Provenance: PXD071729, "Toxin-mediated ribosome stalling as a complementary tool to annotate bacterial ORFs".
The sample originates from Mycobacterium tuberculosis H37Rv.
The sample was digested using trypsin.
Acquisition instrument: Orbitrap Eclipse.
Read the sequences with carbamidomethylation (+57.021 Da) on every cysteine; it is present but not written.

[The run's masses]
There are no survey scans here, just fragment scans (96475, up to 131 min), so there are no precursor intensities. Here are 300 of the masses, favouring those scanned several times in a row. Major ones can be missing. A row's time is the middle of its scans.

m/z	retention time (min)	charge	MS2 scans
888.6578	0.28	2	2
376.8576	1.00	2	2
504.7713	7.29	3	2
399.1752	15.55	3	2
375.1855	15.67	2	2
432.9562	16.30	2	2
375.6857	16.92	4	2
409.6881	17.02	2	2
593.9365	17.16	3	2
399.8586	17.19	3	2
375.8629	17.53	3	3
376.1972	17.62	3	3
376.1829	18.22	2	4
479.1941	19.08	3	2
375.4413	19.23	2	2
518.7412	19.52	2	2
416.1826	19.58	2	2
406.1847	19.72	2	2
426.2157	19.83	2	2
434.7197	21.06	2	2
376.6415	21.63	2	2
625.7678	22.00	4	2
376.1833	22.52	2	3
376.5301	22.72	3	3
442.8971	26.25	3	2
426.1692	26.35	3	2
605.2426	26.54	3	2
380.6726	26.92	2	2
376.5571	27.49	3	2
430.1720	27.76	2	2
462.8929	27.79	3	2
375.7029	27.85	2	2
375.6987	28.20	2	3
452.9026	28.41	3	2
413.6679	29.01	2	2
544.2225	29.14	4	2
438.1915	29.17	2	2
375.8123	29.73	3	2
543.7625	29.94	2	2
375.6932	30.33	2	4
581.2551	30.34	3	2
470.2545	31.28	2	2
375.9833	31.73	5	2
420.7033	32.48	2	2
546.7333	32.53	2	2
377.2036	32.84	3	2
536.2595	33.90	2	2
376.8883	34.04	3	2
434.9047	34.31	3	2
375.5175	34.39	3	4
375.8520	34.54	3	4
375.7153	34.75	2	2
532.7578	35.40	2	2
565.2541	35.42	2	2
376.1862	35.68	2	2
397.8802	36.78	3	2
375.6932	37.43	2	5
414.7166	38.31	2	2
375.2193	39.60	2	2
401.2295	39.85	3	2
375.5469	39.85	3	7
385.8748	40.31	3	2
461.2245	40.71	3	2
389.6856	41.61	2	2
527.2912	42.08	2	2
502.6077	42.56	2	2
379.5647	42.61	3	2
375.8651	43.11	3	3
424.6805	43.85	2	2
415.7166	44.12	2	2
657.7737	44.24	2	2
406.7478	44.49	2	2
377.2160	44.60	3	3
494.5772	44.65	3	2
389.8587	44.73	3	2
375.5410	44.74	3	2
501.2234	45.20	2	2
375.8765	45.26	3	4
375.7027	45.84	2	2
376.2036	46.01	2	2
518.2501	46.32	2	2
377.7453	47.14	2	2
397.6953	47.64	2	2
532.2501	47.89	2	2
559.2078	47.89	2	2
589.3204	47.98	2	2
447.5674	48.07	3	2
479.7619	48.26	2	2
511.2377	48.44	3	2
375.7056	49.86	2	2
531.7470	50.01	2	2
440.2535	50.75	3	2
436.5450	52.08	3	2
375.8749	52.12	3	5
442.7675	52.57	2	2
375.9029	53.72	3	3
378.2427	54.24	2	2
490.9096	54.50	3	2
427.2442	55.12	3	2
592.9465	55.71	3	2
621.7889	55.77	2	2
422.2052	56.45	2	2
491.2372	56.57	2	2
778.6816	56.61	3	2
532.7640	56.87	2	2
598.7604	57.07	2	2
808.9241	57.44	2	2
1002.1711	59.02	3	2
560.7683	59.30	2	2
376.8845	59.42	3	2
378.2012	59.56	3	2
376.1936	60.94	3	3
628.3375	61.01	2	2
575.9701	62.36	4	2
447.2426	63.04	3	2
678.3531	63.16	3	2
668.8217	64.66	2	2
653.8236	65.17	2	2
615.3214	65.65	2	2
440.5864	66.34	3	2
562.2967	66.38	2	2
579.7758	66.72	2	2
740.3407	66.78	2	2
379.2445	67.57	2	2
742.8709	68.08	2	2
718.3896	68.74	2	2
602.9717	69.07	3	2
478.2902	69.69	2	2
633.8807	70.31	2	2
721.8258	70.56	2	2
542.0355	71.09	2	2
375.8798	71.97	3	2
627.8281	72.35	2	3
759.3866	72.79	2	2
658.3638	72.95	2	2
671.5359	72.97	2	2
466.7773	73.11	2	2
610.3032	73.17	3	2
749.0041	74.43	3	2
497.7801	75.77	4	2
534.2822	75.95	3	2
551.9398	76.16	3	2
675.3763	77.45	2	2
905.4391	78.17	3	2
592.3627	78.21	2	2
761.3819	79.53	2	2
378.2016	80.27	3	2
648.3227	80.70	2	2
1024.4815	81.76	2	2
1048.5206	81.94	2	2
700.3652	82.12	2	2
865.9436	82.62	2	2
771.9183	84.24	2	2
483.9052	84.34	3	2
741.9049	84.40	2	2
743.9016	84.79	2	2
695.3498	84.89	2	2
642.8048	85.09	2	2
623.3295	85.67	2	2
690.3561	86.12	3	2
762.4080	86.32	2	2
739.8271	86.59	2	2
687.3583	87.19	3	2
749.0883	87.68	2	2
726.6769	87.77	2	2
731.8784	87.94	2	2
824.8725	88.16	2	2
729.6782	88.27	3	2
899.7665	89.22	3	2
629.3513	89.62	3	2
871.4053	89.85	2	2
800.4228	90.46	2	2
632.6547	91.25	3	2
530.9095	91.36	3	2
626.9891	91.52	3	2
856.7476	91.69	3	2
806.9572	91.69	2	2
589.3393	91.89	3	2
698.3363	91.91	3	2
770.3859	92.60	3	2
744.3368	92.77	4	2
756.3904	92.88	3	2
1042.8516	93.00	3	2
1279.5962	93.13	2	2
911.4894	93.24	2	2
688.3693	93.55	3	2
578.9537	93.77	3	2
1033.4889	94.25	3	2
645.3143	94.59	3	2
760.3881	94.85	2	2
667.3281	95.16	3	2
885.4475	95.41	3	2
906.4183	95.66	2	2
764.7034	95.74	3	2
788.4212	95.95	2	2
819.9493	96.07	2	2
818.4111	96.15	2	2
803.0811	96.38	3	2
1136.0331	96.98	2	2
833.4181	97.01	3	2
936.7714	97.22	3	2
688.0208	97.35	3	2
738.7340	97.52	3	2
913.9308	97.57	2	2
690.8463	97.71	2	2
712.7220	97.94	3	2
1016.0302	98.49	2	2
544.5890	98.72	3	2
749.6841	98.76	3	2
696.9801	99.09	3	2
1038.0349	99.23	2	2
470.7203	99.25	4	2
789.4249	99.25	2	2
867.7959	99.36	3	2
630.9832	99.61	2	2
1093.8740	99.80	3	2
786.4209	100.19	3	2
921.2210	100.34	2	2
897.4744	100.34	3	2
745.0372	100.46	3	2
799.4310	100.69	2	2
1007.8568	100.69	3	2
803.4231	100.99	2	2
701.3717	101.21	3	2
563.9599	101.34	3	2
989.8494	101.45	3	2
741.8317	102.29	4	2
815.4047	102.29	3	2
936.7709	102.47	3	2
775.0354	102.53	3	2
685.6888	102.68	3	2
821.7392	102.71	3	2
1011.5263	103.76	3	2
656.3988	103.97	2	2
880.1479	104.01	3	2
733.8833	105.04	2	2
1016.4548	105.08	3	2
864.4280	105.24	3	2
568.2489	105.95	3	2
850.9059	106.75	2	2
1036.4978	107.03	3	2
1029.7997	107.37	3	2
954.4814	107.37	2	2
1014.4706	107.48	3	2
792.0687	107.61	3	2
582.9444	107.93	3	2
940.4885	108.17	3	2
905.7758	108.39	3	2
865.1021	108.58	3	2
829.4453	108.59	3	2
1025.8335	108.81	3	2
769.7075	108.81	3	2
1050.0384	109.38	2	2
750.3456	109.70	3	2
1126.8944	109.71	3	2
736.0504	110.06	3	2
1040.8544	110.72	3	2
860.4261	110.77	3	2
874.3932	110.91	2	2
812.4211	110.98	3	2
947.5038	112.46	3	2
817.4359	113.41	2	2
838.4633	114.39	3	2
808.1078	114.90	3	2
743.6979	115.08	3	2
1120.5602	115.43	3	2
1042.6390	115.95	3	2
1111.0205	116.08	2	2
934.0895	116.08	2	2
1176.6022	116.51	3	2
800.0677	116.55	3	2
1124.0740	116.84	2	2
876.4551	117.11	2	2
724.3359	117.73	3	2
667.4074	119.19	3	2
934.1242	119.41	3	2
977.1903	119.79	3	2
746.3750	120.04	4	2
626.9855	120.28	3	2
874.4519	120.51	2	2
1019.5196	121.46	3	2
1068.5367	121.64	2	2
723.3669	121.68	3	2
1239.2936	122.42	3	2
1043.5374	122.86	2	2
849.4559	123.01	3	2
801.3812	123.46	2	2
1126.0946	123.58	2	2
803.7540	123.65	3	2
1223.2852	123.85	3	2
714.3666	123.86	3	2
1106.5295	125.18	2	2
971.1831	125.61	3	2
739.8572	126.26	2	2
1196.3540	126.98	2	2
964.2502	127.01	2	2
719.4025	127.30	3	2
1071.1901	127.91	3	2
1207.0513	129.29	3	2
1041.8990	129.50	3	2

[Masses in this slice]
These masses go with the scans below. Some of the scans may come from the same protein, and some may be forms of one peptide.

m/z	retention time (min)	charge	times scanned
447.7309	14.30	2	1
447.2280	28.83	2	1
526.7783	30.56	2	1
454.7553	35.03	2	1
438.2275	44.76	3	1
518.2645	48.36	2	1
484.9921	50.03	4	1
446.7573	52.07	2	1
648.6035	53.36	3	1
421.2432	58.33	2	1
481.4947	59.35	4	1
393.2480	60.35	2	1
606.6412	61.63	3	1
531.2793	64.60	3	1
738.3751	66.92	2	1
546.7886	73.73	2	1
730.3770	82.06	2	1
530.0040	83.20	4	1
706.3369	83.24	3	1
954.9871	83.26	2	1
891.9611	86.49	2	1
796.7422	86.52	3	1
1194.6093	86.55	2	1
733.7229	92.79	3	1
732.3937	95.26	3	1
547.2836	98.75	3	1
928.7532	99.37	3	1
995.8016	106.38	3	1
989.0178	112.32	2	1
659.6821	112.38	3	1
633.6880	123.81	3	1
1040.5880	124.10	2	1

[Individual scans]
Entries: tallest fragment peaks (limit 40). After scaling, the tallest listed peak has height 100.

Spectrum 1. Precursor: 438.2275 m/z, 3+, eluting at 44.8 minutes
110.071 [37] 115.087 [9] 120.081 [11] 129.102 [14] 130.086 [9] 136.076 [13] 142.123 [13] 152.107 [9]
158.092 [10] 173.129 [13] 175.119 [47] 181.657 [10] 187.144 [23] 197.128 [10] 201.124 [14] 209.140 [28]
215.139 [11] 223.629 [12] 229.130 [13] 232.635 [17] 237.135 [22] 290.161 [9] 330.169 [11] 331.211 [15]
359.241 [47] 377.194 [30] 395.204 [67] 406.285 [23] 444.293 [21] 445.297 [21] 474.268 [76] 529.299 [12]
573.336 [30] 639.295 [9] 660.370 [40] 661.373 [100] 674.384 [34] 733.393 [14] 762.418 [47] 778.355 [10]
Plausible peptides:
#1 HVASPM[+15.9949]TVDIAR (0.99)
Protein: Uncharacterized protein Rv2926c (Rv2926c, P9WL17)
Peak identities: 474.268 (y4), 395.204 (b4), 359.241 (y3), 175.119 (y1), 110.071 (imm H), 674.384 (y6), 377.194 (b4-H2O), 573.336 (y5), 209.140 (a2), 237.135 (b2), 201.124 (internal TV), 173.129 (internal TV-CO), 229.130 (y2-NH3), 158.092 (y1-NH3), 639.295 (b6), 290.161 (b3-H2O)

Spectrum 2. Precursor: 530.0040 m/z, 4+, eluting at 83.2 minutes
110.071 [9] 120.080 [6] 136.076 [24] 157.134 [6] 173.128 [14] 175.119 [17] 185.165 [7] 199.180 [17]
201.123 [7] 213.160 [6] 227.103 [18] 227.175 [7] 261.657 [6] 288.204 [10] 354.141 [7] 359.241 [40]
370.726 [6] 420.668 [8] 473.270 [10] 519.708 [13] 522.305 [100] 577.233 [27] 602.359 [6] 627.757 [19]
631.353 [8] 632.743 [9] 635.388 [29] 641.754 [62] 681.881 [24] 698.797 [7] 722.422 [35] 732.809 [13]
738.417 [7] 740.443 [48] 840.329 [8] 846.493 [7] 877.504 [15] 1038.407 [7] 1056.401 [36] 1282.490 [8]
Plausible peptides:
#1 TDHFTHSDDPELSLYALR (0.99)
Protein: Conserved alanine and leucine rich protein (Rv2714, I6YA29)
Peak identities: 522.305 (y4), 641.754 (b11^2+), 359.241 (y3), 1056.401 (b9), 722.422 (y6), 635.388 (y5), 577.233 (b10^2+), 136.076 (imm Y), 227.103 (internal PE), 175.119 (y1), 173.128 (internal LS-CO), 732.809 (b13-H2O^2+), 288.204 (y2), 110.071 (imm H), 632.743 (b11-H2O^2+), 1282.490 (b11), 201.123 (internal LS), 354.141 (b3), 120.080 (imm F), 261.657 (y4^2+)

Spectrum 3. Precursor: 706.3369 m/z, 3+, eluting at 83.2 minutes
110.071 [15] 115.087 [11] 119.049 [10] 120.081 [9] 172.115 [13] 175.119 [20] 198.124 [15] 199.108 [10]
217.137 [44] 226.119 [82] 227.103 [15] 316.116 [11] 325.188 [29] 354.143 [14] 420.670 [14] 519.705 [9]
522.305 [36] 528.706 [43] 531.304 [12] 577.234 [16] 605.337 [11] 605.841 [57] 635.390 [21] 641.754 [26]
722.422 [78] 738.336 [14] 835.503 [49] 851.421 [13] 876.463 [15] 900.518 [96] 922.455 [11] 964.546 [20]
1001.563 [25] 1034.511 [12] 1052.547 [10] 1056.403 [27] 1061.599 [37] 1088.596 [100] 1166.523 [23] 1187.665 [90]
The same neutral mass as scan 2, in a different charge state and at about the same time. Recurring here: scan 2's b3, b9, b10^2+, b11^2+, y1, y4, y5 and y6.
Plausible peptides:
#1 TDHFTHSDDPELSLYALR (0.90)
Protein: Conserved alanine and leucine rich protein (Rv2714, I6YA29)
Peak identities: 722.422 (y6), 835.503 (y7), 528.706 (b9^2+), 1061.599 (y9), 522.305 (y4), 1056.403 (b9), 641.754 (b11^2+), 635.390 (y5), 175.119 (y1), 964.546 (y8), 577.234 (b10^2+), 110.071 (imm H), 354.143 (b3), 531.304 (y9^2+), 120.081 (imm F), 519.705 (b9-H2O^2+)
Probably co-isolated: MIDEALFDAEEK/2 at m/z 705.83, with 738.336 (y6), 851.421 (y7), 922.455 (y8), 1166.523 (y10)

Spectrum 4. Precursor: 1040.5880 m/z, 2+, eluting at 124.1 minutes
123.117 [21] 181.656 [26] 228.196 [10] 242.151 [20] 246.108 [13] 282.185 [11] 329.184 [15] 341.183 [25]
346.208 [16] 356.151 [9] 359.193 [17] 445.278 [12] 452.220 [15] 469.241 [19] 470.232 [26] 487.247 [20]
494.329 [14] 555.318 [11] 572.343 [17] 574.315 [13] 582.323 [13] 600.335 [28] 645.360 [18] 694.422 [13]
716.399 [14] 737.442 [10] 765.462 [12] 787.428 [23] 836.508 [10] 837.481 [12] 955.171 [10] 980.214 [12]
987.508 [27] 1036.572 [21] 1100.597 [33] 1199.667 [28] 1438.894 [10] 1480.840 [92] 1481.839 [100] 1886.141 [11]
Plausible peptides:
#1 TGSLQLPLAVLAEAAAEVQAK (0.99)
Protein: Conserved alanine and leucine rich protein (Rv2714, I6YA29)
Peak identities: 1481.839 (y15 M+1), 1480.840 (y15), 1100.597 (y11), 1199.667 (y12), 600.335 (b6), 987.508 (y10), 470.232 (b5-NH3), 341.183 (b4-H2O), 787.428 (y8), 242.151 (internal LQ), 487.247 (b5), 469.241 (b5-H2O), 645.360 (y6), 572.343 (a6), 359.193 (b4), 346.208 (y3), 329.184 (y3-NH3), 716.399 (y7), 574.315 (y5), 246.108 (b3), 582.323 (b6-H2O), 445.278 (y4)

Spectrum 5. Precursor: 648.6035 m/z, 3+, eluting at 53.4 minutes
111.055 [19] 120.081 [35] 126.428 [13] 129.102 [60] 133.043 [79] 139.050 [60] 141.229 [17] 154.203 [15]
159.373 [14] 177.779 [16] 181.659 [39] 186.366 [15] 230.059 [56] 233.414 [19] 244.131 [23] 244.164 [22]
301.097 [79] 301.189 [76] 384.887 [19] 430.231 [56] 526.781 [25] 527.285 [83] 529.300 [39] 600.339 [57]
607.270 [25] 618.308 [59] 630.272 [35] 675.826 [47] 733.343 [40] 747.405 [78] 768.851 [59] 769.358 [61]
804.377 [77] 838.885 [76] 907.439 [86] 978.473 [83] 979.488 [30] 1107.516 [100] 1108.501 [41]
Plausible peptides: none found

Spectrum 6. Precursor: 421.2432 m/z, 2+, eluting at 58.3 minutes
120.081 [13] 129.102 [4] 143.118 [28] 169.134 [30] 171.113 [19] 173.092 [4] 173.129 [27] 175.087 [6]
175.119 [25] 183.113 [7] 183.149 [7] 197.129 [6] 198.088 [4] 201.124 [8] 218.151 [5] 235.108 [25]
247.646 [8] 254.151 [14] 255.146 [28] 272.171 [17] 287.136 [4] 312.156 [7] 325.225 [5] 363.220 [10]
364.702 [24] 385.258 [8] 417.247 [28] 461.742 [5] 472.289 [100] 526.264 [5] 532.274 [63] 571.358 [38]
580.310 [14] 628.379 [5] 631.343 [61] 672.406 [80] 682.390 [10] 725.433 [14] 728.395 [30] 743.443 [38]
Plausible peptides:
#1 LPVDLER (0.99)
Protein: Trehalose-6-phosphate synthase (otsA, P9WN11)
Peak identities: 532.274 (y4), 631.343 (y5), 728.395 (y6), 417.247 (y3), 175.119 (y1), 364.702 (y6^2+), 183.149 (a2), 312.156 (internal PVD), 287.136 (y2-NH3)
Probably co-isolated: VATVSLPR/2 at m/z 421.76, with 171.113 (b2), 272.171 (y2), 385.258 (y3), 472.289 (y4), 571.358 (y5), 672.406 (y6), 743.443 (y7)

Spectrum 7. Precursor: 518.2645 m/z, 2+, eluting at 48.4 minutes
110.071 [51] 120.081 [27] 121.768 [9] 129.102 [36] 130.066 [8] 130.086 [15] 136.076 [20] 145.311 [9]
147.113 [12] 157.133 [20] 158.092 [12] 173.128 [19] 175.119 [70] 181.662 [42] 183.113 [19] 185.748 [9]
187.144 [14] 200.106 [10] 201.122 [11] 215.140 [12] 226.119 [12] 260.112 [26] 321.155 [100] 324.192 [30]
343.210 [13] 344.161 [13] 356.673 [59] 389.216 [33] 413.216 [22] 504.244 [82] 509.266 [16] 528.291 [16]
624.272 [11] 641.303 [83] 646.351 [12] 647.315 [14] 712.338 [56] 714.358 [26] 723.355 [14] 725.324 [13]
Plausible peptides:
#1 [-17.0265]-QVLAHDVDR (0.99)
Protein: Trehalose-6-phosphate synthase (otsA, P9WN11)
Peak identities: 321.155 (y5^2+), 641.303 (y5), 504.244 (y4), 175.119 (y1), 356.673 (y6^2+), 712.338 (y6), 110.071 (imm H), 389.216 (y3), 324.192 (b3), 413.216 (y7^2+), 183.113 (a2), 509.266 (p-H2O^2+), 647.315 (b6), 158.092 (y1-NH3), 624.272 (y5-NH3)

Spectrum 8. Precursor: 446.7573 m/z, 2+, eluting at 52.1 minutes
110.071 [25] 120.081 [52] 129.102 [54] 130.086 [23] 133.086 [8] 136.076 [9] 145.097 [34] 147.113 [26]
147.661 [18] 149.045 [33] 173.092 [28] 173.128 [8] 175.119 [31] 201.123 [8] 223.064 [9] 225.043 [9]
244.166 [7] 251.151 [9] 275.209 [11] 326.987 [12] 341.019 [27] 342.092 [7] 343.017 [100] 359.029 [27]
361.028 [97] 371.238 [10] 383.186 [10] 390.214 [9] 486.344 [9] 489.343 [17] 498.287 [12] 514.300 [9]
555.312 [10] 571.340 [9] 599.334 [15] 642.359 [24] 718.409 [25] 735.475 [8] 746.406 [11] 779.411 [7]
Plausible peptides:
#1 RPLMTFK (0.95)
Protein: Conserved alanine and leucine rich protein (Rv2714, I6YA29)
Peak identities: 129.102 (y1-H2O), 120.081 (imm F), 147.113 (y1), 718.409 (y6-H2O), 130.086 (y1-NH3), 599.334 (b5), 498.287 (b4), 746.406 (b6), 571.340 (a5)

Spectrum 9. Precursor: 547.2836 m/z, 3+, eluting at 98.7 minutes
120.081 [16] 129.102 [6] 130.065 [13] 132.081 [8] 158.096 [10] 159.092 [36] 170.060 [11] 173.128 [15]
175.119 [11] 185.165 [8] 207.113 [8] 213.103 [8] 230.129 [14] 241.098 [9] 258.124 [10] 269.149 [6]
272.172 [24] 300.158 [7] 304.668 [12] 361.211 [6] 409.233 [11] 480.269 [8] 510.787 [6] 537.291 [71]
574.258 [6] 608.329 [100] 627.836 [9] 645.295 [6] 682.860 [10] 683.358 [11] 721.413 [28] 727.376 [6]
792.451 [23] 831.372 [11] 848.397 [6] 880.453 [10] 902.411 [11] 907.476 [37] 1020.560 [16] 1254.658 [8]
Plausible peptides:
#1 WAQSFLDALAGAHPR (0.99)
Protein: Trehalose-6-phosphate synthase (otsA, P9WN11)
Peak identities: 608.329 (y6), 537.291 (y5), 907.476 (y9), 159.092 (imm W), 721.413 (y7), 272.172 (y2), 792.451 (y8), 1020.560 (y10), 120.081 (imm F), 230.129 (a2), 304.668 (y6^2+), 831.372 (b7-NH3), 683.358 (y13-NH3^2+), 902.411 (b8-NH3), 175.119 (y1), 409.233 (y3), 258.124 (b2), 682.860 (y13-H2O^2+), 627.836 (y12^2+), 480.269 (y4), 1254.658 (y12), 300.158 (internal LDA), 848.397 (b7), 269.149 (y5^2+), 727.376 (y14^2+), 361.211 (y7^2+), 510.787 (y10^2+)

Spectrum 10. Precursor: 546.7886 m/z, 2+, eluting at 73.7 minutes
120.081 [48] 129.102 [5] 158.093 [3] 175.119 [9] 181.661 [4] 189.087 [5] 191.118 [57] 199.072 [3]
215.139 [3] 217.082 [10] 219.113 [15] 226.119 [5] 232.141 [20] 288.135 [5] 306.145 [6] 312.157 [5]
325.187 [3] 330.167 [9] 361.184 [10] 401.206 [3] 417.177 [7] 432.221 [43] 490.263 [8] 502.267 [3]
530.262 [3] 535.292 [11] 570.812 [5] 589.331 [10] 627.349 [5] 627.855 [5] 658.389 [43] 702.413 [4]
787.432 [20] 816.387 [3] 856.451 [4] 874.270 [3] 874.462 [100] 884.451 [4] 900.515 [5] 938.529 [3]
Plausible peptides:
#1 AFSELLAEGR (0.99)
Protein: Trehalose-6-phosphate synthase (otsA, P9WN11)
Peak identities: 874.462 (y8), 191.118 (a2), 120.081 (imm F), 658.389 (y6), 432.221 (y4), 787.432 (y7), 232.141 (y2), 219.113 (b2), 217.082 (internal SE), 361.184 (y3), 330.167 (internal SEL), 175.119 (y1), 417.177 (b4-H2O), 306.145 (b3), 288.135 (b3-H2O), 189.087 (internal SE-CO), 312.157 (internal SEL-H2O), 856.451 (y8-H2O), 158.093 (y1-NH3), 502.267 (y9-H2O^2+), 199.072 (internal SE-H2O), 530.262 (b5-H2O)
Probably co-isolated: KVPQVSTPTLVEVSR/3 at m/z 547.32, with 490.263 (y4), 589.331 (y5), 702.413 (y6), 900.515 (y8), 938.529 (b9)

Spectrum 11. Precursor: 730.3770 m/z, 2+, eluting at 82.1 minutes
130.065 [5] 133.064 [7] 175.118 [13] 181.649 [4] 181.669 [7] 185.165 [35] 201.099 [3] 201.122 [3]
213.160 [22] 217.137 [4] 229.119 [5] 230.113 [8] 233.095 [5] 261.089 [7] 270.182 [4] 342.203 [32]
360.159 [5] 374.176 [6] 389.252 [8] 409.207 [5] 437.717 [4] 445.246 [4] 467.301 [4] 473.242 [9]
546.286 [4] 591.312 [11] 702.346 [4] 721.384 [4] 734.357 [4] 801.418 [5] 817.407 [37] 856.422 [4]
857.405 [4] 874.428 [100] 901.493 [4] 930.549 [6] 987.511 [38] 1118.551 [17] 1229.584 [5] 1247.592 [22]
Plausible peptides:
#1 LVEMLGPESDTLR (0.99)
Protein: Uncharacterized protein Rv2926c (Rv2926c, P9WL17)
Peak identities: 874.428 (y8), 987.511 (y9), 817.407 (y7), 185.165 (a2), 342.203 (b3), 213.160 (b2), 1247.592 (y11), 1118.551 (y10), 175.118 (y1), 591.312 (y5), 473.242 (b4), 389.252 (y3), 261.089 (internal EM), 374.176 (internal EML), 229.119 (internal VE), 1229.584 (y11-H2O), 360.159 (internal VEM), 233.095 (internal EM-CO), 409.207 (y7^2+), 437.717 (y8^2+), 857.405 (y8-NH3), 856.422 (y8-H2O), 702.346 (y6-H2O), 445.246 (a4), 201.122 (internal VE-CO)

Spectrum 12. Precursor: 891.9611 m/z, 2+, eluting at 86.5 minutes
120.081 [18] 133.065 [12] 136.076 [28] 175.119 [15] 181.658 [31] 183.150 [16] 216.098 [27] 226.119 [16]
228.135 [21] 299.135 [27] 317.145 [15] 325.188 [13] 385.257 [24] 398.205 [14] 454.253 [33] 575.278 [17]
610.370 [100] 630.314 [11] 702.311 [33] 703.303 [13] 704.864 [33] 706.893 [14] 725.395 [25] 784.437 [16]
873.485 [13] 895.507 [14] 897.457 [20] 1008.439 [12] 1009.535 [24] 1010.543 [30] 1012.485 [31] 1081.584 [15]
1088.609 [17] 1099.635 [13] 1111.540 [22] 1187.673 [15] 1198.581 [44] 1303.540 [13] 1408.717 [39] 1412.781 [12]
Plausible peptides:
#1 VGAFPISVDSGALDHAAR (0.90)
Protein: Trehalose-6-phosphate synthase (otsA, P9WN11)
Peak identities: 1198.581 (y12), 1408.717 (y14), 704.864 (y14^2+), 454.253 (y4), 1012.485 (y10), 216.098 (internal SGA), 1111.540 (y11), 228.135 (b3), 897.457 (y9), 120.081 (imm F), 175.119 (y1)

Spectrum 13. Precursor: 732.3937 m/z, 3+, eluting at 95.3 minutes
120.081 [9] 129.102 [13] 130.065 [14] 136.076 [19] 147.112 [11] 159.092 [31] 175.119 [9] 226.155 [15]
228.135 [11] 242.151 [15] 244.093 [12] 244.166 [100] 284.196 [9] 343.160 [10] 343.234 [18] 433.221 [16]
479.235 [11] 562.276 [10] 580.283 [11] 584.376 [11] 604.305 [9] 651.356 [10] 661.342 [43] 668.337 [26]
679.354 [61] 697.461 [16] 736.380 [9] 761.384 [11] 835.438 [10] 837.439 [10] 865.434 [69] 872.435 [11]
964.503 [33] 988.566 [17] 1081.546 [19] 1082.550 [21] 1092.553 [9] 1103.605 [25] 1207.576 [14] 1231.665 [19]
Plausible peptides:
#1 AAAHGATVWVQDYQLQLVPK (0.99)
Protein: Trehalose-6-phosphate synthase (otsA, P9WN11)
Peak identities: 244.166 (y2), 865.434 (b9), 679.354 (b8), 661.342 (b8-H2O), 964.503 (b10), 159.092 (imm W), 1103.605 (y9), 1231.665 (y10), 136.076 (imm Y), 343.234 (y3), 988.566 (y8), 697.461 (y6), 433.221 (b9^2+), 242.151 (internal QL), 226.155 (y2-H2O), 1207.576 (b12), 129.102 (y1-H2O), 244.093 (internal QD), 147.112 (y1), 228.135 (internal VQ), 584.376 (y5), 479.235 (b6), 580.283 (b7), 837.439 (a9), 651.356 (a8), 562.276 (b7-H2O), 343.160 (internal VQD), 1092.553 (b11), 604.305 (b12^2+)

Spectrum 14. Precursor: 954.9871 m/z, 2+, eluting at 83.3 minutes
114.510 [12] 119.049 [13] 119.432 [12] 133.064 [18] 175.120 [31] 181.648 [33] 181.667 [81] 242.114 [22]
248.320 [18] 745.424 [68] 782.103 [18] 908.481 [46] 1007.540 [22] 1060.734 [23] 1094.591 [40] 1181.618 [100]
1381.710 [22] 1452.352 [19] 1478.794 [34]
Plausible peptides:
#1 SAQSGPSLSSVYPSSSLVR (0.90)
Protein: Small ribosomal subunit protein bS1 (rpsA, A0A0U0RWI8)
Peak identities: 1181.618 (y11), 745.424 (y7), 908.481 (y8), 1094.591 (y10), 1478.794 (y14), 175.120 (y1), 1007.540 (y9), 242.114 (internal SGP)

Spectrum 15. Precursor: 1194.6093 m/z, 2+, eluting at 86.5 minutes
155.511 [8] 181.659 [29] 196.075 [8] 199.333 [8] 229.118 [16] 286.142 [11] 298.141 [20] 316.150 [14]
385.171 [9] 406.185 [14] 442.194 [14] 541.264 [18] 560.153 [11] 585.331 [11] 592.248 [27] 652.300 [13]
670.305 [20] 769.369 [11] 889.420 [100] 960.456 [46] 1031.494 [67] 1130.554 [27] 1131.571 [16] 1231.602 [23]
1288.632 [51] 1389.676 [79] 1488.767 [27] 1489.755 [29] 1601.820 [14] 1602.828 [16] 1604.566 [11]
Plausible peptides:
#1 VESVSEGVLVTGTVAAPTVGECAR (0.99)
Protein: Uncharacterized protein Rv2926c (Rv2926c, P9WL17)
Peak identities: 889.420 (y8), 1389.676 (y14), 1031.494 (y10), 1288.632 (y13), 960.456 (y9), 592.248 (y5), 1130.554 (y11), 1231.602 (y12), 298.141 (b3-H2O), 670.305 (b7-H2O), 229.118 (b2), 1602.828 (y16 M+1), 1601.820 (y16), 406.185 (y3), 316.150 (b3), 286.142 (internal EGV), 769.369 (b8-H2O)

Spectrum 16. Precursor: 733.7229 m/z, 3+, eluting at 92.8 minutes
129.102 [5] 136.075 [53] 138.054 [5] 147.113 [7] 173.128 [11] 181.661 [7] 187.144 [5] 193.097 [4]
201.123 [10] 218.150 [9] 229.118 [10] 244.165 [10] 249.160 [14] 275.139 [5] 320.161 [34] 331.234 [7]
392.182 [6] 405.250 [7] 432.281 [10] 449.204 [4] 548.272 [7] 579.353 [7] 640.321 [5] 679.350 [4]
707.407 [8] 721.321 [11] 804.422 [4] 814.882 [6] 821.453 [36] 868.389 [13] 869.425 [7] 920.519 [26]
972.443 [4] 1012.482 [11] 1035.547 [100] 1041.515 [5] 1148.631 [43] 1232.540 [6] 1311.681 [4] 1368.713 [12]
Plausible peptides:
#1 AAAHGATVW[+3.9949]VQDYQLQLVPK (0.40)
#2 MARGGEPAVRLQQLCGAVSAK (0.15)
Protein: Trehalose-6-phosphate synthase (otsA, P9WN11), if the peptide is right
Peak identities, assuming the first: 136.075 (imm Y), 244.165 (y2), 869.425 (b9), 147.113 (y1), 129.102 (y1-H2O), 679.350 (b8)

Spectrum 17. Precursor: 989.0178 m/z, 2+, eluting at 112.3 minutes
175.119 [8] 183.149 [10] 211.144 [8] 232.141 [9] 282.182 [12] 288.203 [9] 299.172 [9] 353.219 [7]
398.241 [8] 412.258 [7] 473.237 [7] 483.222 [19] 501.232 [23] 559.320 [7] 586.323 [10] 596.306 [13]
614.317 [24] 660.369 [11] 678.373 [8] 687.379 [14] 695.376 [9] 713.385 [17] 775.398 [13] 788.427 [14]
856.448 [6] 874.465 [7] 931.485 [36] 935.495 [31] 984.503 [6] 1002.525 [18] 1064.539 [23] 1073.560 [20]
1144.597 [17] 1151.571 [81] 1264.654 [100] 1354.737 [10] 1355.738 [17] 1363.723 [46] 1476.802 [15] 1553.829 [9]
Plausible peptides:
#1 SDLGGALVLSEFTGAAAELR (0.99)
Protein: Trehalose-6-phosphate synthase (otsA, P9WN11)
Peak identities: 1264.654 (y12), 1151.571 (y11), 1363.723 (y13), 935.495 (y9), 614.317 (b7), 501.232 (b6), 1064.539 (y10), 483.222 (b6-H2O), 713.385 (b8), 1476.802 (y14), 687.379 (y7), 788.427 (y8), 596.306 (b7-H2O), 586.323 (a7), 299.172 (internal LGGA), 695.376 (b8-H2O), 288.203 (y2), 175.119 (y1), 473.237 (a6), 559.320 (y5)
Probably co-isolated: ELLDGATGVQLVDVPTPLAAAGVDESLVGR/3 at m/z 988.20, with 232.141 (y2), 660.369 (y6), 775.398 (y7), 856.448 (b9), 874.465 (y8), 931.485 (y9), 984.503 (b10), 1002.525 (y10), 1073.560 (y11), 1144.597 (y12), 1354.737 (y14)

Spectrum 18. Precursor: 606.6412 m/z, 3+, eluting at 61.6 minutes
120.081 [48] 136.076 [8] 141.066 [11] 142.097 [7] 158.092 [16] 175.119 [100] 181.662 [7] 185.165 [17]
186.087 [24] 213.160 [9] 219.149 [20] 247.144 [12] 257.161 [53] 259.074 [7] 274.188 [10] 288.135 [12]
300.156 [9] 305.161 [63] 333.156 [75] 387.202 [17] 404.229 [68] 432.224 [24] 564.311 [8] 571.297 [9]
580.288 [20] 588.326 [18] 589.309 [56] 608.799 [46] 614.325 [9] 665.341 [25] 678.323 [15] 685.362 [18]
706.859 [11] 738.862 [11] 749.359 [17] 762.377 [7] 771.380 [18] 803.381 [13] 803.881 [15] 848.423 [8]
Plausible peptides:
#1 LVEM[+15.9949]LGPESDTLRGER (0.90)
Protein: Uncharacterized protein Rv2926c (Rv2926c, P9WL17)
Peak identities: 175.119 (y1), 608.799 (y11^2+), 665.341 (y12^2+), 580.288 (y10^2+), 771.380 (y14-CH4SO^2+), 749.359 (b14-NH3^2+), 185.165 (a2), 158.092 (y1-NH3), 803.881 (y14^2+ M+1), 803.381 (y14^2+), 706.859 (y13-CH4SO^2+), 738.862 (y13^2+), 213.160 (b2)

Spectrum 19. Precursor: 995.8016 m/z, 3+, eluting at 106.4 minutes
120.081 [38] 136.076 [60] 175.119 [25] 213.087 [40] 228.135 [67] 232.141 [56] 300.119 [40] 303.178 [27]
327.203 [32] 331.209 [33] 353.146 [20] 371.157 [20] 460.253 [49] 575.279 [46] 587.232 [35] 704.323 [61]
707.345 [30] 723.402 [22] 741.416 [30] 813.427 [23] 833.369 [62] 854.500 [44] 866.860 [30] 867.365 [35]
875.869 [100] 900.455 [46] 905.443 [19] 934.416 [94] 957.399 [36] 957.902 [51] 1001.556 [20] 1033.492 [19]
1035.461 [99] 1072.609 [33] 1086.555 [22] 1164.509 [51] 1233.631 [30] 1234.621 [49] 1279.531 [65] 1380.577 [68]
Plausible peptides:
#1 VQVALTELFAYPDSATDETTEEDEVGR (0.99)
Protein: Uncharacterized protein Rv2926c (Rv2926c, P9WL17)
Peak identities: 875.869 (y16^2+), 1035.461 (y9), 934.416 (y8), 1380.577 (y12), 228.135 (b2), 1279.531 (y11), 833.369 (y7), 704.323 (y6), 136.076 (imm Y), 232.141 (y2), 1164.509 (y10), 957.902 (y17^2+ M+1), 460.253 (y4), 575.279 (y5), 854.500 (b8), 300.119 (internal PDS), 213.087 (internal PD), 120.081 (imm F), 957.399 (y17^2+), 587.232 (internal PDSATD), 867.365 (y16-H2O^2+ M+1), 1072.609 (b10), 331.209 (y3), 327.203 (b3), 741.416 (b7), 866.860 (y16-H2O^2+), 175.119 (y1), 723.402 (b7-H2O), 371.157 (internal PDSA)
Probably co-isolated: YLM[+15.9949]FSVFSVSPGALGDQR/2 at m/z 995.49, with 303.178 (y2), 813.427 (y8), 900.455 (y9), 1086.555 (y11), 1233.631 (y12)

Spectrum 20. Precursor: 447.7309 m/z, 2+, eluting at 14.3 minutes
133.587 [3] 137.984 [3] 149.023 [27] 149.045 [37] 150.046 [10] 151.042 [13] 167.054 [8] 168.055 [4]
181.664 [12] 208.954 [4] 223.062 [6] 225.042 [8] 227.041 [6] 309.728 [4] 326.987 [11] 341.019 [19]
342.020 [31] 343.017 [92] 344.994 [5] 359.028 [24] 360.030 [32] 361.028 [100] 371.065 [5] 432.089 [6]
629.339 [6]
Plausible peptides:
#1 QHGPTAQR (0.60)
Protein: Uncharacterized protein Rv2926c (Rv2926c, P9WL17), if the peptide is right
Peak identities: 629.339 (y6)

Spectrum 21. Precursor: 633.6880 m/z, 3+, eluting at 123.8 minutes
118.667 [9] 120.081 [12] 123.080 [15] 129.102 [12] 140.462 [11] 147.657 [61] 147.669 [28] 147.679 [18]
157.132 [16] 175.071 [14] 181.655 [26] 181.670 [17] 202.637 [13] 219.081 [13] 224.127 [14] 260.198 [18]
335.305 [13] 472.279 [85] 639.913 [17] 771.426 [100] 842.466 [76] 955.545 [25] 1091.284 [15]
Plausible peptides:
#1 DSIGTPFLLLAGLEPDLK (0.90)
Protein: Conserved alanine and leucine rich protein (Rv2714, I6YA29)
Peak identities: 771.426 (y7), 472.279 (y4), 842.466 (y8), 955.545 (y9), 260.198 (y2), 175.071 (a2), 120.081 (imm F), 129.102 (y1-H2O)

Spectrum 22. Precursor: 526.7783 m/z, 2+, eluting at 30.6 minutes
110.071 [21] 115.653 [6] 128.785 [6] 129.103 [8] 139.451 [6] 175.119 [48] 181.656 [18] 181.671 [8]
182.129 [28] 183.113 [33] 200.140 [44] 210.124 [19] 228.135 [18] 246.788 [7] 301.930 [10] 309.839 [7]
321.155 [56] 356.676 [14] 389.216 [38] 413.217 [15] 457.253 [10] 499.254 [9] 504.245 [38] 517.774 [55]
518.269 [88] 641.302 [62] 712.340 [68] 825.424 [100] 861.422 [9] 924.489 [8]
Relative to scan 7, the neutral mass is about 17.03 Da heavier. Recurring here: scan 7's y1, y3, y4, y5, y5^2+, y6, y6^2+ and y7^2+.
Plausible peptides:
#1 QVLAHDVDR (0.99)
Protein: Trehalose-6-phosphate synthase (otsA, P9WN11)
Peak identities: 825.424 (y7), 518.269 (p-NH3^2+), 712.340 (y6), 641.302 (y5), 321.155 (y5^2+), 517.774 (p-H2O^2+), 175.119 (y1), 200.140 (a2), 504.245 (y4), 389.216 (y3), 110.071 (imm H), 210.124 (b2-H2O), 228.135 (b2), 413.217 (y7^2+), 356.676 (y6^2+), 861.422 (b8-NH3), 924.489 (y8)

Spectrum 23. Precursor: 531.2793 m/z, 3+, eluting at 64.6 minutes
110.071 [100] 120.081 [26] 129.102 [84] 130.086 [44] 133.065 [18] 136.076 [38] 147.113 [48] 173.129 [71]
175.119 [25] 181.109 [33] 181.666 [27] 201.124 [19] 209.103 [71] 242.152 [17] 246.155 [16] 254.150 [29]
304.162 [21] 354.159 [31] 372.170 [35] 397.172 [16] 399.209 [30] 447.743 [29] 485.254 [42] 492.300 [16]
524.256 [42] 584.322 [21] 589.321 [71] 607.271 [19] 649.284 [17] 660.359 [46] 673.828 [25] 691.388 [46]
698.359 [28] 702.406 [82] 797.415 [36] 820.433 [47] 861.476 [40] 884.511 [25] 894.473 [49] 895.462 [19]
Plausible peptides:
#1 HAYLVNPHDLEGVK (0.99)
Protein: Trehalose-6-phosphate synthase (otsA, P9WN11)
Peak identities: 110.071 (imm H), 129.102 (y1-H2O), 209.103 (b2), 894.473 (y8), 147.113 (y1), 660.359 (y6), 130.086 (y1-NH3), 524.256 (b9^2+), 485.254 (b4), 136.076 (imm Y), 797.415 (y7), 372.170 (b3), 181.109 (a2), 354.159 (b3-H2O), 399.209 (y7^2+), 447.743 (y8^2+), 698.359 (b6), 673.828 (b12^2+), 584.322 (b5)

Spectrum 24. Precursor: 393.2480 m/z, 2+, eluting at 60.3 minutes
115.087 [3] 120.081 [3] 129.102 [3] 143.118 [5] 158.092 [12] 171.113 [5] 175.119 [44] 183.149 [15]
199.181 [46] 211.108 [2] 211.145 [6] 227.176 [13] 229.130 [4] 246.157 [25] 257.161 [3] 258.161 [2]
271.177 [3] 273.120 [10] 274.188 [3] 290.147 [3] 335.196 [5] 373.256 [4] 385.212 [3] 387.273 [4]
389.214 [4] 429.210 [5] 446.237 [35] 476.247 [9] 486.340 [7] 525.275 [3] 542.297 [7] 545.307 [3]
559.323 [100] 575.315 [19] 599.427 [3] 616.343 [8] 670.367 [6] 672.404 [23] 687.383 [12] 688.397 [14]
Plausible peptides:
#1 ILLGVDR (0.65)
#2 LIIGVDR (0.30)
Protein: Trehalose-6-phosphate synthase (otsA, P9WN11) (or a close relative)
Peak identities, assuming the first: 559.323 (y5), 199.181 (a2), 175.119 (y1), 446.237 (y4), 672.404 (y6), 227.176 (b2), 158.092 (y1-NH3), 273.120 (y2-NH3), 542.297 (y5-NH3), 143.118 (internal LG-CO), 171.113 (internal LG), 429.210 (y4-NH3), 389.214 (y3), 385.212 (internal LGVD), 290.147 (y2)

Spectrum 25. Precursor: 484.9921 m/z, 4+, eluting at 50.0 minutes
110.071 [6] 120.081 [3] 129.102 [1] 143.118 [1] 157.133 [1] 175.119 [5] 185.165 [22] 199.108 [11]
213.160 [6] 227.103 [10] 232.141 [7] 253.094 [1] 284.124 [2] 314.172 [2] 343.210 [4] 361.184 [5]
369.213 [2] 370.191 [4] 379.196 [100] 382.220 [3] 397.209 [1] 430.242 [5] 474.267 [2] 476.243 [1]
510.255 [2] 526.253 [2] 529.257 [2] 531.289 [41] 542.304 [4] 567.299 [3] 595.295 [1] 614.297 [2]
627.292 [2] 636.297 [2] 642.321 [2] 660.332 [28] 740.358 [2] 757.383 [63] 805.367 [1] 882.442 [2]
Plausible peptides:
#1 RPGAM[+15.9949]FELHDTVHSPAR (0.90)
Protein: Uncharacterized protein Rv2926c (Rv2926c, P9WL17)
Peak identities: 110.071 (imm H), 175.119 (y1), 430.242 (y4), 343.210 (y3), 567.299 (y5), 382.220 (b4), 120.081 (imm F), 510.255 (y9^2+), 529.257 (b5), 636.297 (b11^2+), 882.442 (y8), 627.292 (b11-H2O^2+), 805.367 (b7)
Probably co-isolated: LVPEGIEGR/2 at m/z 485.27, with 213.160 (b2), 232.141 (y2), 361.184 (y3), 474.267 (y4), 531.289 (y5), 660.332 (y6), 757.383 (y7)

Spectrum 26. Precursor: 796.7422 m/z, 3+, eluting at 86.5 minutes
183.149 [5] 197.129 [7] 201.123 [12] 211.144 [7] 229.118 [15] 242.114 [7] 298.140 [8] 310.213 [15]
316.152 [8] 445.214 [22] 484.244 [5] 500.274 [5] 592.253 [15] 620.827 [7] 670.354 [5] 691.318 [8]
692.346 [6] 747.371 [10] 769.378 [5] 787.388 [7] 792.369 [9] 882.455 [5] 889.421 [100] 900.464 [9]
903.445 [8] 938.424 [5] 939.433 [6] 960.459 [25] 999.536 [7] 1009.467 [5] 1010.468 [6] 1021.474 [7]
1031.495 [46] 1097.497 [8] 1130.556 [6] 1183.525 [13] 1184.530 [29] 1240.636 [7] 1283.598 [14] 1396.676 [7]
The same neutral mass as scan 15, at another charge and at about the same time. The peaks in common include that scan's b2, b3, y5, y8, y9, y10 and y11.
Plausible peptides:
#1 VESVSEGVLVTGTVAAPTVGECAR (0.99)
Protein: Uncharacterized protein Rv2926c (Rv2926c, P9WL17)
Peak identities: 889.421 (y8), 1031.495 (y10), 960.459 (y9), 445.214 (y8^2+), 592.253 (y5), 229.118 (b2), 201.123 (a2), 900.464 (b9), 792.369 (y7), 691.318 (y6), 316.152 (b3), 298.140 (b3-H2O), 999.536 (b10), 1240.636 (b13-H2O), 787.388 (b8), 1130.556 (y11), 484.244 (b5-H2O), 769.378 (b8-H2O), 882.455 (b9-H2O)
Probably co-isolated: VPLVSSAMDTVTESR/2 at m/z 796.40, with 197.129 (b2), 310.213 (b3), 938.424 (y8), 1009.467 (y9), 1183.525 (y11)

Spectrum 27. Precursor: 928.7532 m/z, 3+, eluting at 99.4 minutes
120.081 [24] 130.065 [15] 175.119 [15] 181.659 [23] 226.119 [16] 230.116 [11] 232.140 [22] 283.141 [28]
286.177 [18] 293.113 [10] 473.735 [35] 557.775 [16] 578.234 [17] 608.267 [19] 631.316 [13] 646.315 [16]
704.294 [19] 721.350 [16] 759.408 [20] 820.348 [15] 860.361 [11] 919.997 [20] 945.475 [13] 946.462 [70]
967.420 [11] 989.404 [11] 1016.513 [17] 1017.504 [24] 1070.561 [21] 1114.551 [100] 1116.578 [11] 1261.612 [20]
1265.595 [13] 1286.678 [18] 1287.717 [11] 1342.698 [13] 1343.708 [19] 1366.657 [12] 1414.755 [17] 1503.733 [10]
Plausible peptides:
#1 EYEPGQPGMYELEFPAPQLSSSDGR (0.99)
Protein: Conserved alanine and leucine rich protein (Rv2714, I6YA29)
Peak identities: 1114.551 (y11), 946.462 (y9), 473.735 (y9^2+), 283.141 (internal PGQ), 120.081 (imm F), 1017.504 (y10), 232.140 (y2), 1261.612 (y12), 608.267 (y6), 704.294 (b6), 226.119 (internal QP), 721.350 (y7), 557.775 (y11^2+), 175.119 (y1), 631.316 (y12^2+), 989.404 (b9), 1503.733 (y14), 293.113 (b2)

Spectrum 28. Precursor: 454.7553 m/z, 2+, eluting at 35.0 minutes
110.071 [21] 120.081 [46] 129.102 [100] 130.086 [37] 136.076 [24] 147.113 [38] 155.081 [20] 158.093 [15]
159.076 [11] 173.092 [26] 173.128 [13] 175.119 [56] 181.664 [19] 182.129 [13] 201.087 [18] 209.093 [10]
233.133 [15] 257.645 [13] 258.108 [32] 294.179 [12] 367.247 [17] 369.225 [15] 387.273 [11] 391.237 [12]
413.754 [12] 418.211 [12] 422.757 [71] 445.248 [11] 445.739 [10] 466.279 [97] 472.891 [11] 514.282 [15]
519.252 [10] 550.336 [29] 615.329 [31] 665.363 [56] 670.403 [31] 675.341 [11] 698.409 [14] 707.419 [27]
Against scan 8, the neutral mass is about 16.00 Da heavier. Shared peaks include scan 8's y1. Moved by the same mass: scan 8's b4 to 514.282, b5 to 615.329.
Plausible peptides:
#1 RPLM[+15.9949]TFK (0.95)
Protein: Conserved alanine and leucine rich protein (Rv2714, I6YA29)
Peak identities: 129.102 (y1-H2O), 422.757 (p-CH4SO^2+), 120.081 (imm F), 147.113 (y1), 130.086 (y1-NH3), 615.329 (b5), 367.247 (b3), 514.282 (b4), 257.645 (b4^2+), 294.179 (y2)
Probably co-isolated: AEGALPPPR/2 at m/z 454.25, with 175.119 (y1), 201.087 (b2), 258.108 (b3), 369.225 (y3), 466.279 (y4), 707.419 (y7)

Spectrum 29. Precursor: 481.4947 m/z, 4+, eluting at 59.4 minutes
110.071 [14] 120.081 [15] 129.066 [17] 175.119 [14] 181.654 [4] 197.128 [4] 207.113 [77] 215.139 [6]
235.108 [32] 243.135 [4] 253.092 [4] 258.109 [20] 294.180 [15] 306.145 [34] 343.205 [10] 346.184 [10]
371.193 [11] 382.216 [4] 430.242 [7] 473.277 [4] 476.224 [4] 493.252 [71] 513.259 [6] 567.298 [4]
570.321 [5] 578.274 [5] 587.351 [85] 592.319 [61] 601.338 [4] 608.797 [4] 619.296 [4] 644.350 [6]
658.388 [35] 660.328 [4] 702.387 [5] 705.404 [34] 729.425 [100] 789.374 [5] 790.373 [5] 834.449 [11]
Plausible peptides:
#1 RPGAMFELHDTVHSPAR as its M+2 isotope (0.99)
Protein: Uncharacterized protein Rv2926c (Rv2926c, P9WL17)
Peak identities: 207.113 (y4-NH3^2+), 120.081 (imm F), 175.119 (y1), 110.071 (imm H), 343.205 (y3), 430.242 (y4), 513.259 (b5), 790.373 (b7 M+1), 789.374 (b7), 567.298 (y5), 660.328 (b6), 382.216 (b4), 619.296 (b11-H2O^2+)

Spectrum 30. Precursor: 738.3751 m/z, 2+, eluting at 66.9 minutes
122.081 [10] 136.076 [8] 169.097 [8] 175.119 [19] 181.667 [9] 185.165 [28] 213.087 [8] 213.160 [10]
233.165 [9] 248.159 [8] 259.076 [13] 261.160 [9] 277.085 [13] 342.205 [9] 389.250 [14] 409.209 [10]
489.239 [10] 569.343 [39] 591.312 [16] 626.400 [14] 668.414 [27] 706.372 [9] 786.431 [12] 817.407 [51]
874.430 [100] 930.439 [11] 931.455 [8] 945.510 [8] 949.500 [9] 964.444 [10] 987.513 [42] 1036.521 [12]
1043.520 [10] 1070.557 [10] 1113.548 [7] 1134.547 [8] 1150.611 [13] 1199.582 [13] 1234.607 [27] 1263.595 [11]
Relative to scan 11, this peptide measures about 16.00 Da heavier. Recurring here: that scan's b3, y1, y3, y5, y7, y7^2+, y8 and y9. Shifted by that mass: scan 11's b4 to 489.239, y10 to 1134.547, y11 to 1263.595.
Plausible peptides:
#1 LVEM[+15.9949]LGPESDTLR (0.99)
Protein: Uncharacterized protein Rv2926c (Rv2926c, P9WL17)
Peak identities: 874.430 (y8), 817.407 (y7), 987.513 (y9), 185.165 (a2), 175.119 (y1), 591.312 (y5), 389.250 (y3), 259.076 (internal EM[+15.9949]-H2O), 277.085 (internal EM[+15.9949]), 1263.595 (y11), 409.209 (y7^2+), 213.160 (b2), 489.239 (b4), 1070.557 (y10-CH4SO), 706.372 (p-CH4SO^2+), 342.205 (b3), 1134.547 (y10)
Probably co-isolated: KANAQHTVVTQSYCPLALGR/3 at m/z 738.72, with 626.400 (y6), 786.431 (y7), 949.500 (y8), 1036.521 (y9)

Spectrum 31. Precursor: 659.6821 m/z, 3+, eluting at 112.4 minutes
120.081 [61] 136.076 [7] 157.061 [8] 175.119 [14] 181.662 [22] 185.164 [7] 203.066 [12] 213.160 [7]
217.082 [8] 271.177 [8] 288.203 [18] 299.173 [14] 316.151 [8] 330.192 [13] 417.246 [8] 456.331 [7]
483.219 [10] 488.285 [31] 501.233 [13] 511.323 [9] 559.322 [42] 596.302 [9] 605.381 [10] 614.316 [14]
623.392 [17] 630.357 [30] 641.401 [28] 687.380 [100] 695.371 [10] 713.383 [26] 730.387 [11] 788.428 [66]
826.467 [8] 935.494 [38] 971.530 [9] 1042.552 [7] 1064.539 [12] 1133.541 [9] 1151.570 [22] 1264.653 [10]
The same neutral mass as scan 17, in a different charge state and at about the same time. Recurring here: scan 17's y2, y5, y7, y8, y9, y10, y11 and y12.
Plausible peptides:
#1 SDLGGALVLSEFTGAAAELR (0.99)
Protein: Trehalose-6-phosphate synthase (otsA, P9WN11)
Peak identities: 687.380 (y7), 788.428 (y8), 120.081 (imm F), 559.322 (y5), 935.494 (y9), 488.285 (y4), 630.357 (y6), 713.383 (b8), 1151.570 (y11), 288.203 (y2), 614.316 (b7), 175.119 (y1), 299.173 (internal LGGA), 501.233 (b6), 203.066 (b2), 1064.539 (y10), 730.387 (y14-NH3^2+), 1264.653 (y12), 483.219 (b6-H2O), 695.371 (b8-H2O), 596.302 (b7-H2O), 826.467 (b9), 417.246 (y3), 316.151 (b3), 217.082 (internal SE), 271.177 (y2-NH3), 185.164 (internal LV-CO), 213.160 (internal LV), 1042.552 (b11)

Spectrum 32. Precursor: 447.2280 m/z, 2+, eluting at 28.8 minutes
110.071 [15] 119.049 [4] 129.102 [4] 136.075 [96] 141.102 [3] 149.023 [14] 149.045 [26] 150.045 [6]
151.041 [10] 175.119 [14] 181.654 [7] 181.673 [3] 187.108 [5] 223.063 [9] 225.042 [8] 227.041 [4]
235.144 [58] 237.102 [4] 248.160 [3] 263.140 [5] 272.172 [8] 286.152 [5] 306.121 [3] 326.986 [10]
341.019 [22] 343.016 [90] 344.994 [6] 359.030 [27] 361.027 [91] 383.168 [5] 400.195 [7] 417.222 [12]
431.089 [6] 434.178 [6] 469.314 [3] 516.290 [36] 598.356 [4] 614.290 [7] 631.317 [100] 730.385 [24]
Plausible peptides:
#1 YVDVNQR (0.99)
Protein: Trehalose-6-phosphate synthase (otsA, P9WN11)
Peak identities: 631.317 (y5), 136.075 (imm Y), 235.144 (a2), 516.290 (y4), 730.385 (y6), 175.119 (y1), 417.222 (y3), 614.290 (y5-NH3), 400.195 (y3-NH3), 263.140 (b2), 286.152 (y2-NH3)

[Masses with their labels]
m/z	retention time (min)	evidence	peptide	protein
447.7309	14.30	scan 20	QHGPTAQR (uncertain)	Rv2926c, if the peptide is right
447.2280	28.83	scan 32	YVDVNQR	otsA
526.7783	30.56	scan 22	QVLAHDVDR	otsA
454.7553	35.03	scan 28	RPLM[+15.9949]TFK	Conserved alanine and leucine rich protein (I6YA29)
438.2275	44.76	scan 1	HVASPM[+15.9949]TVDIAR	Rv2926c
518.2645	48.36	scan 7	[-17.0265]-QVLAHDVDR	otsA
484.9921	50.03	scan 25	RPGAM[+15.9949]FELHDTVHSPAR	Rv2926c
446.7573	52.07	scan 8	RPLMTFK	Conserved alanine and leucine rich protein (I6YA29)
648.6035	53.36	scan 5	unassigned	-
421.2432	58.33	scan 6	LPVDLER	otsA
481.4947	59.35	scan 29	RPGAMFELHDTVHSPAR as its M+2 isotope	Rv2926c
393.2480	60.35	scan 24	ILLGVDR (I or L uncertain)	otsA (or a close relative)
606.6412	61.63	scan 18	LVEM[+15.9949]LGPESDTLRGER	Rv2926c
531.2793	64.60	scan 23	HAYLVNPHDLEGVK	otsA
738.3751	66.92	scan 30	LVEM[+15.9949]LGPESDTLR	Rv2926c
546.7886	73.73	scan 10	AFSELLAEGR	otsA
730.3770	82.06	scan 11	LVEMLGPESDTLR	Rv2926c
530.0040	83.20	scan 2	TDHFTHSDDPELSLYALR	Conserved alanine and leucine rich protein (I6YA29)
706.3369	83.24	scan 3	TDHFTHSDDPELSLYALR	Conserved alanine and leucine rich protein (I6YA29)
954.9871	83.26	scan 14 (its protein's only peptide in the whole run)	SAQSGPSLSSVYPSSSLVR	rpsA (rests on one peptide)
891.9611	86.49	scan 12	VGAFPISVDSGALDHAAR	otsA
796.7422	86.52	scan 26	VESVSEGVLVTGTVAAPTVGECAR	Rv2926c
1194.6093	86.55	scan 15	VESVSEGVLVTGTVAAPTVGECAR	Rv2926c
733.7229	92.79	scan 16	AAAHGATVW[+3.9949]VQDYQLQLVPK (only a guess)	otsA, if the peptide is right
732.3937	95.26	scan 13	AAAHGATVWVQDYQLQLVPK	otsA
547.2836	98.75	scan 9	WAQSFLDALAGAHPR	otsA
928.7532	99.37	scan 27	EYEPGQPGMYELEFPAPQLSSSDGR	Conserved alanine and leucine rich protein (I6YA29)
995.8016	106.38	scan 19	VQVALTELFAYPDSATDETTEEDEVGR	Rv2926c
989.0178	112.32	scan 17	SDLGGALVLSEFTGAAAELR	otsA
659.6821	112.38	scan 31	SDLGGALVLSEFTGAAAELR	otsA
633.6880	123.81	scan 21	DSIGTPFLLLAGLEPDLK	Conserved alanine and leucine rich protein (I6YA29)
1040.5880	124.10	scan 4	TGSLQLPLAVLAEAAAEVQAK	Conserved alanine and leucine rich protein (I6YA29)

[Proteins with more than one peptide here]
- Scans 1, 11, 15, 18, 19, 25, 26, 29 and 30: 6 peptides of Uncharacterized protein Rv2926c (Rv2926c, P9WL17). These scans cover residues 24-35, 39-55, 75-98, 107-133 and 192-207 of its 207 residues. Scan 20 may belong here too.
- Scans 2, 3, 4, 8, 21, 27 and 28: 5 peptides of Conserved alanine and leucine rich protein (Rv2714, I6YA29). These scans cover residues 12-36, 85-127 and 236-256 of its 324 residues.
- Scans 6, 7, 9, 10, 12, 13, 17, 22, 23, 24, 31 and 32: 10 peptides of Trehalose-6-phosphate synthase (otsA, P9WN11). These scans cover residues 29-35, 137-143, 151-170, 260-277, 298-304, 317-326, 417-450 and 474-497 of its 500 residues. 1 of the peptides could also come from a close relative. Scan 16 may belong here too.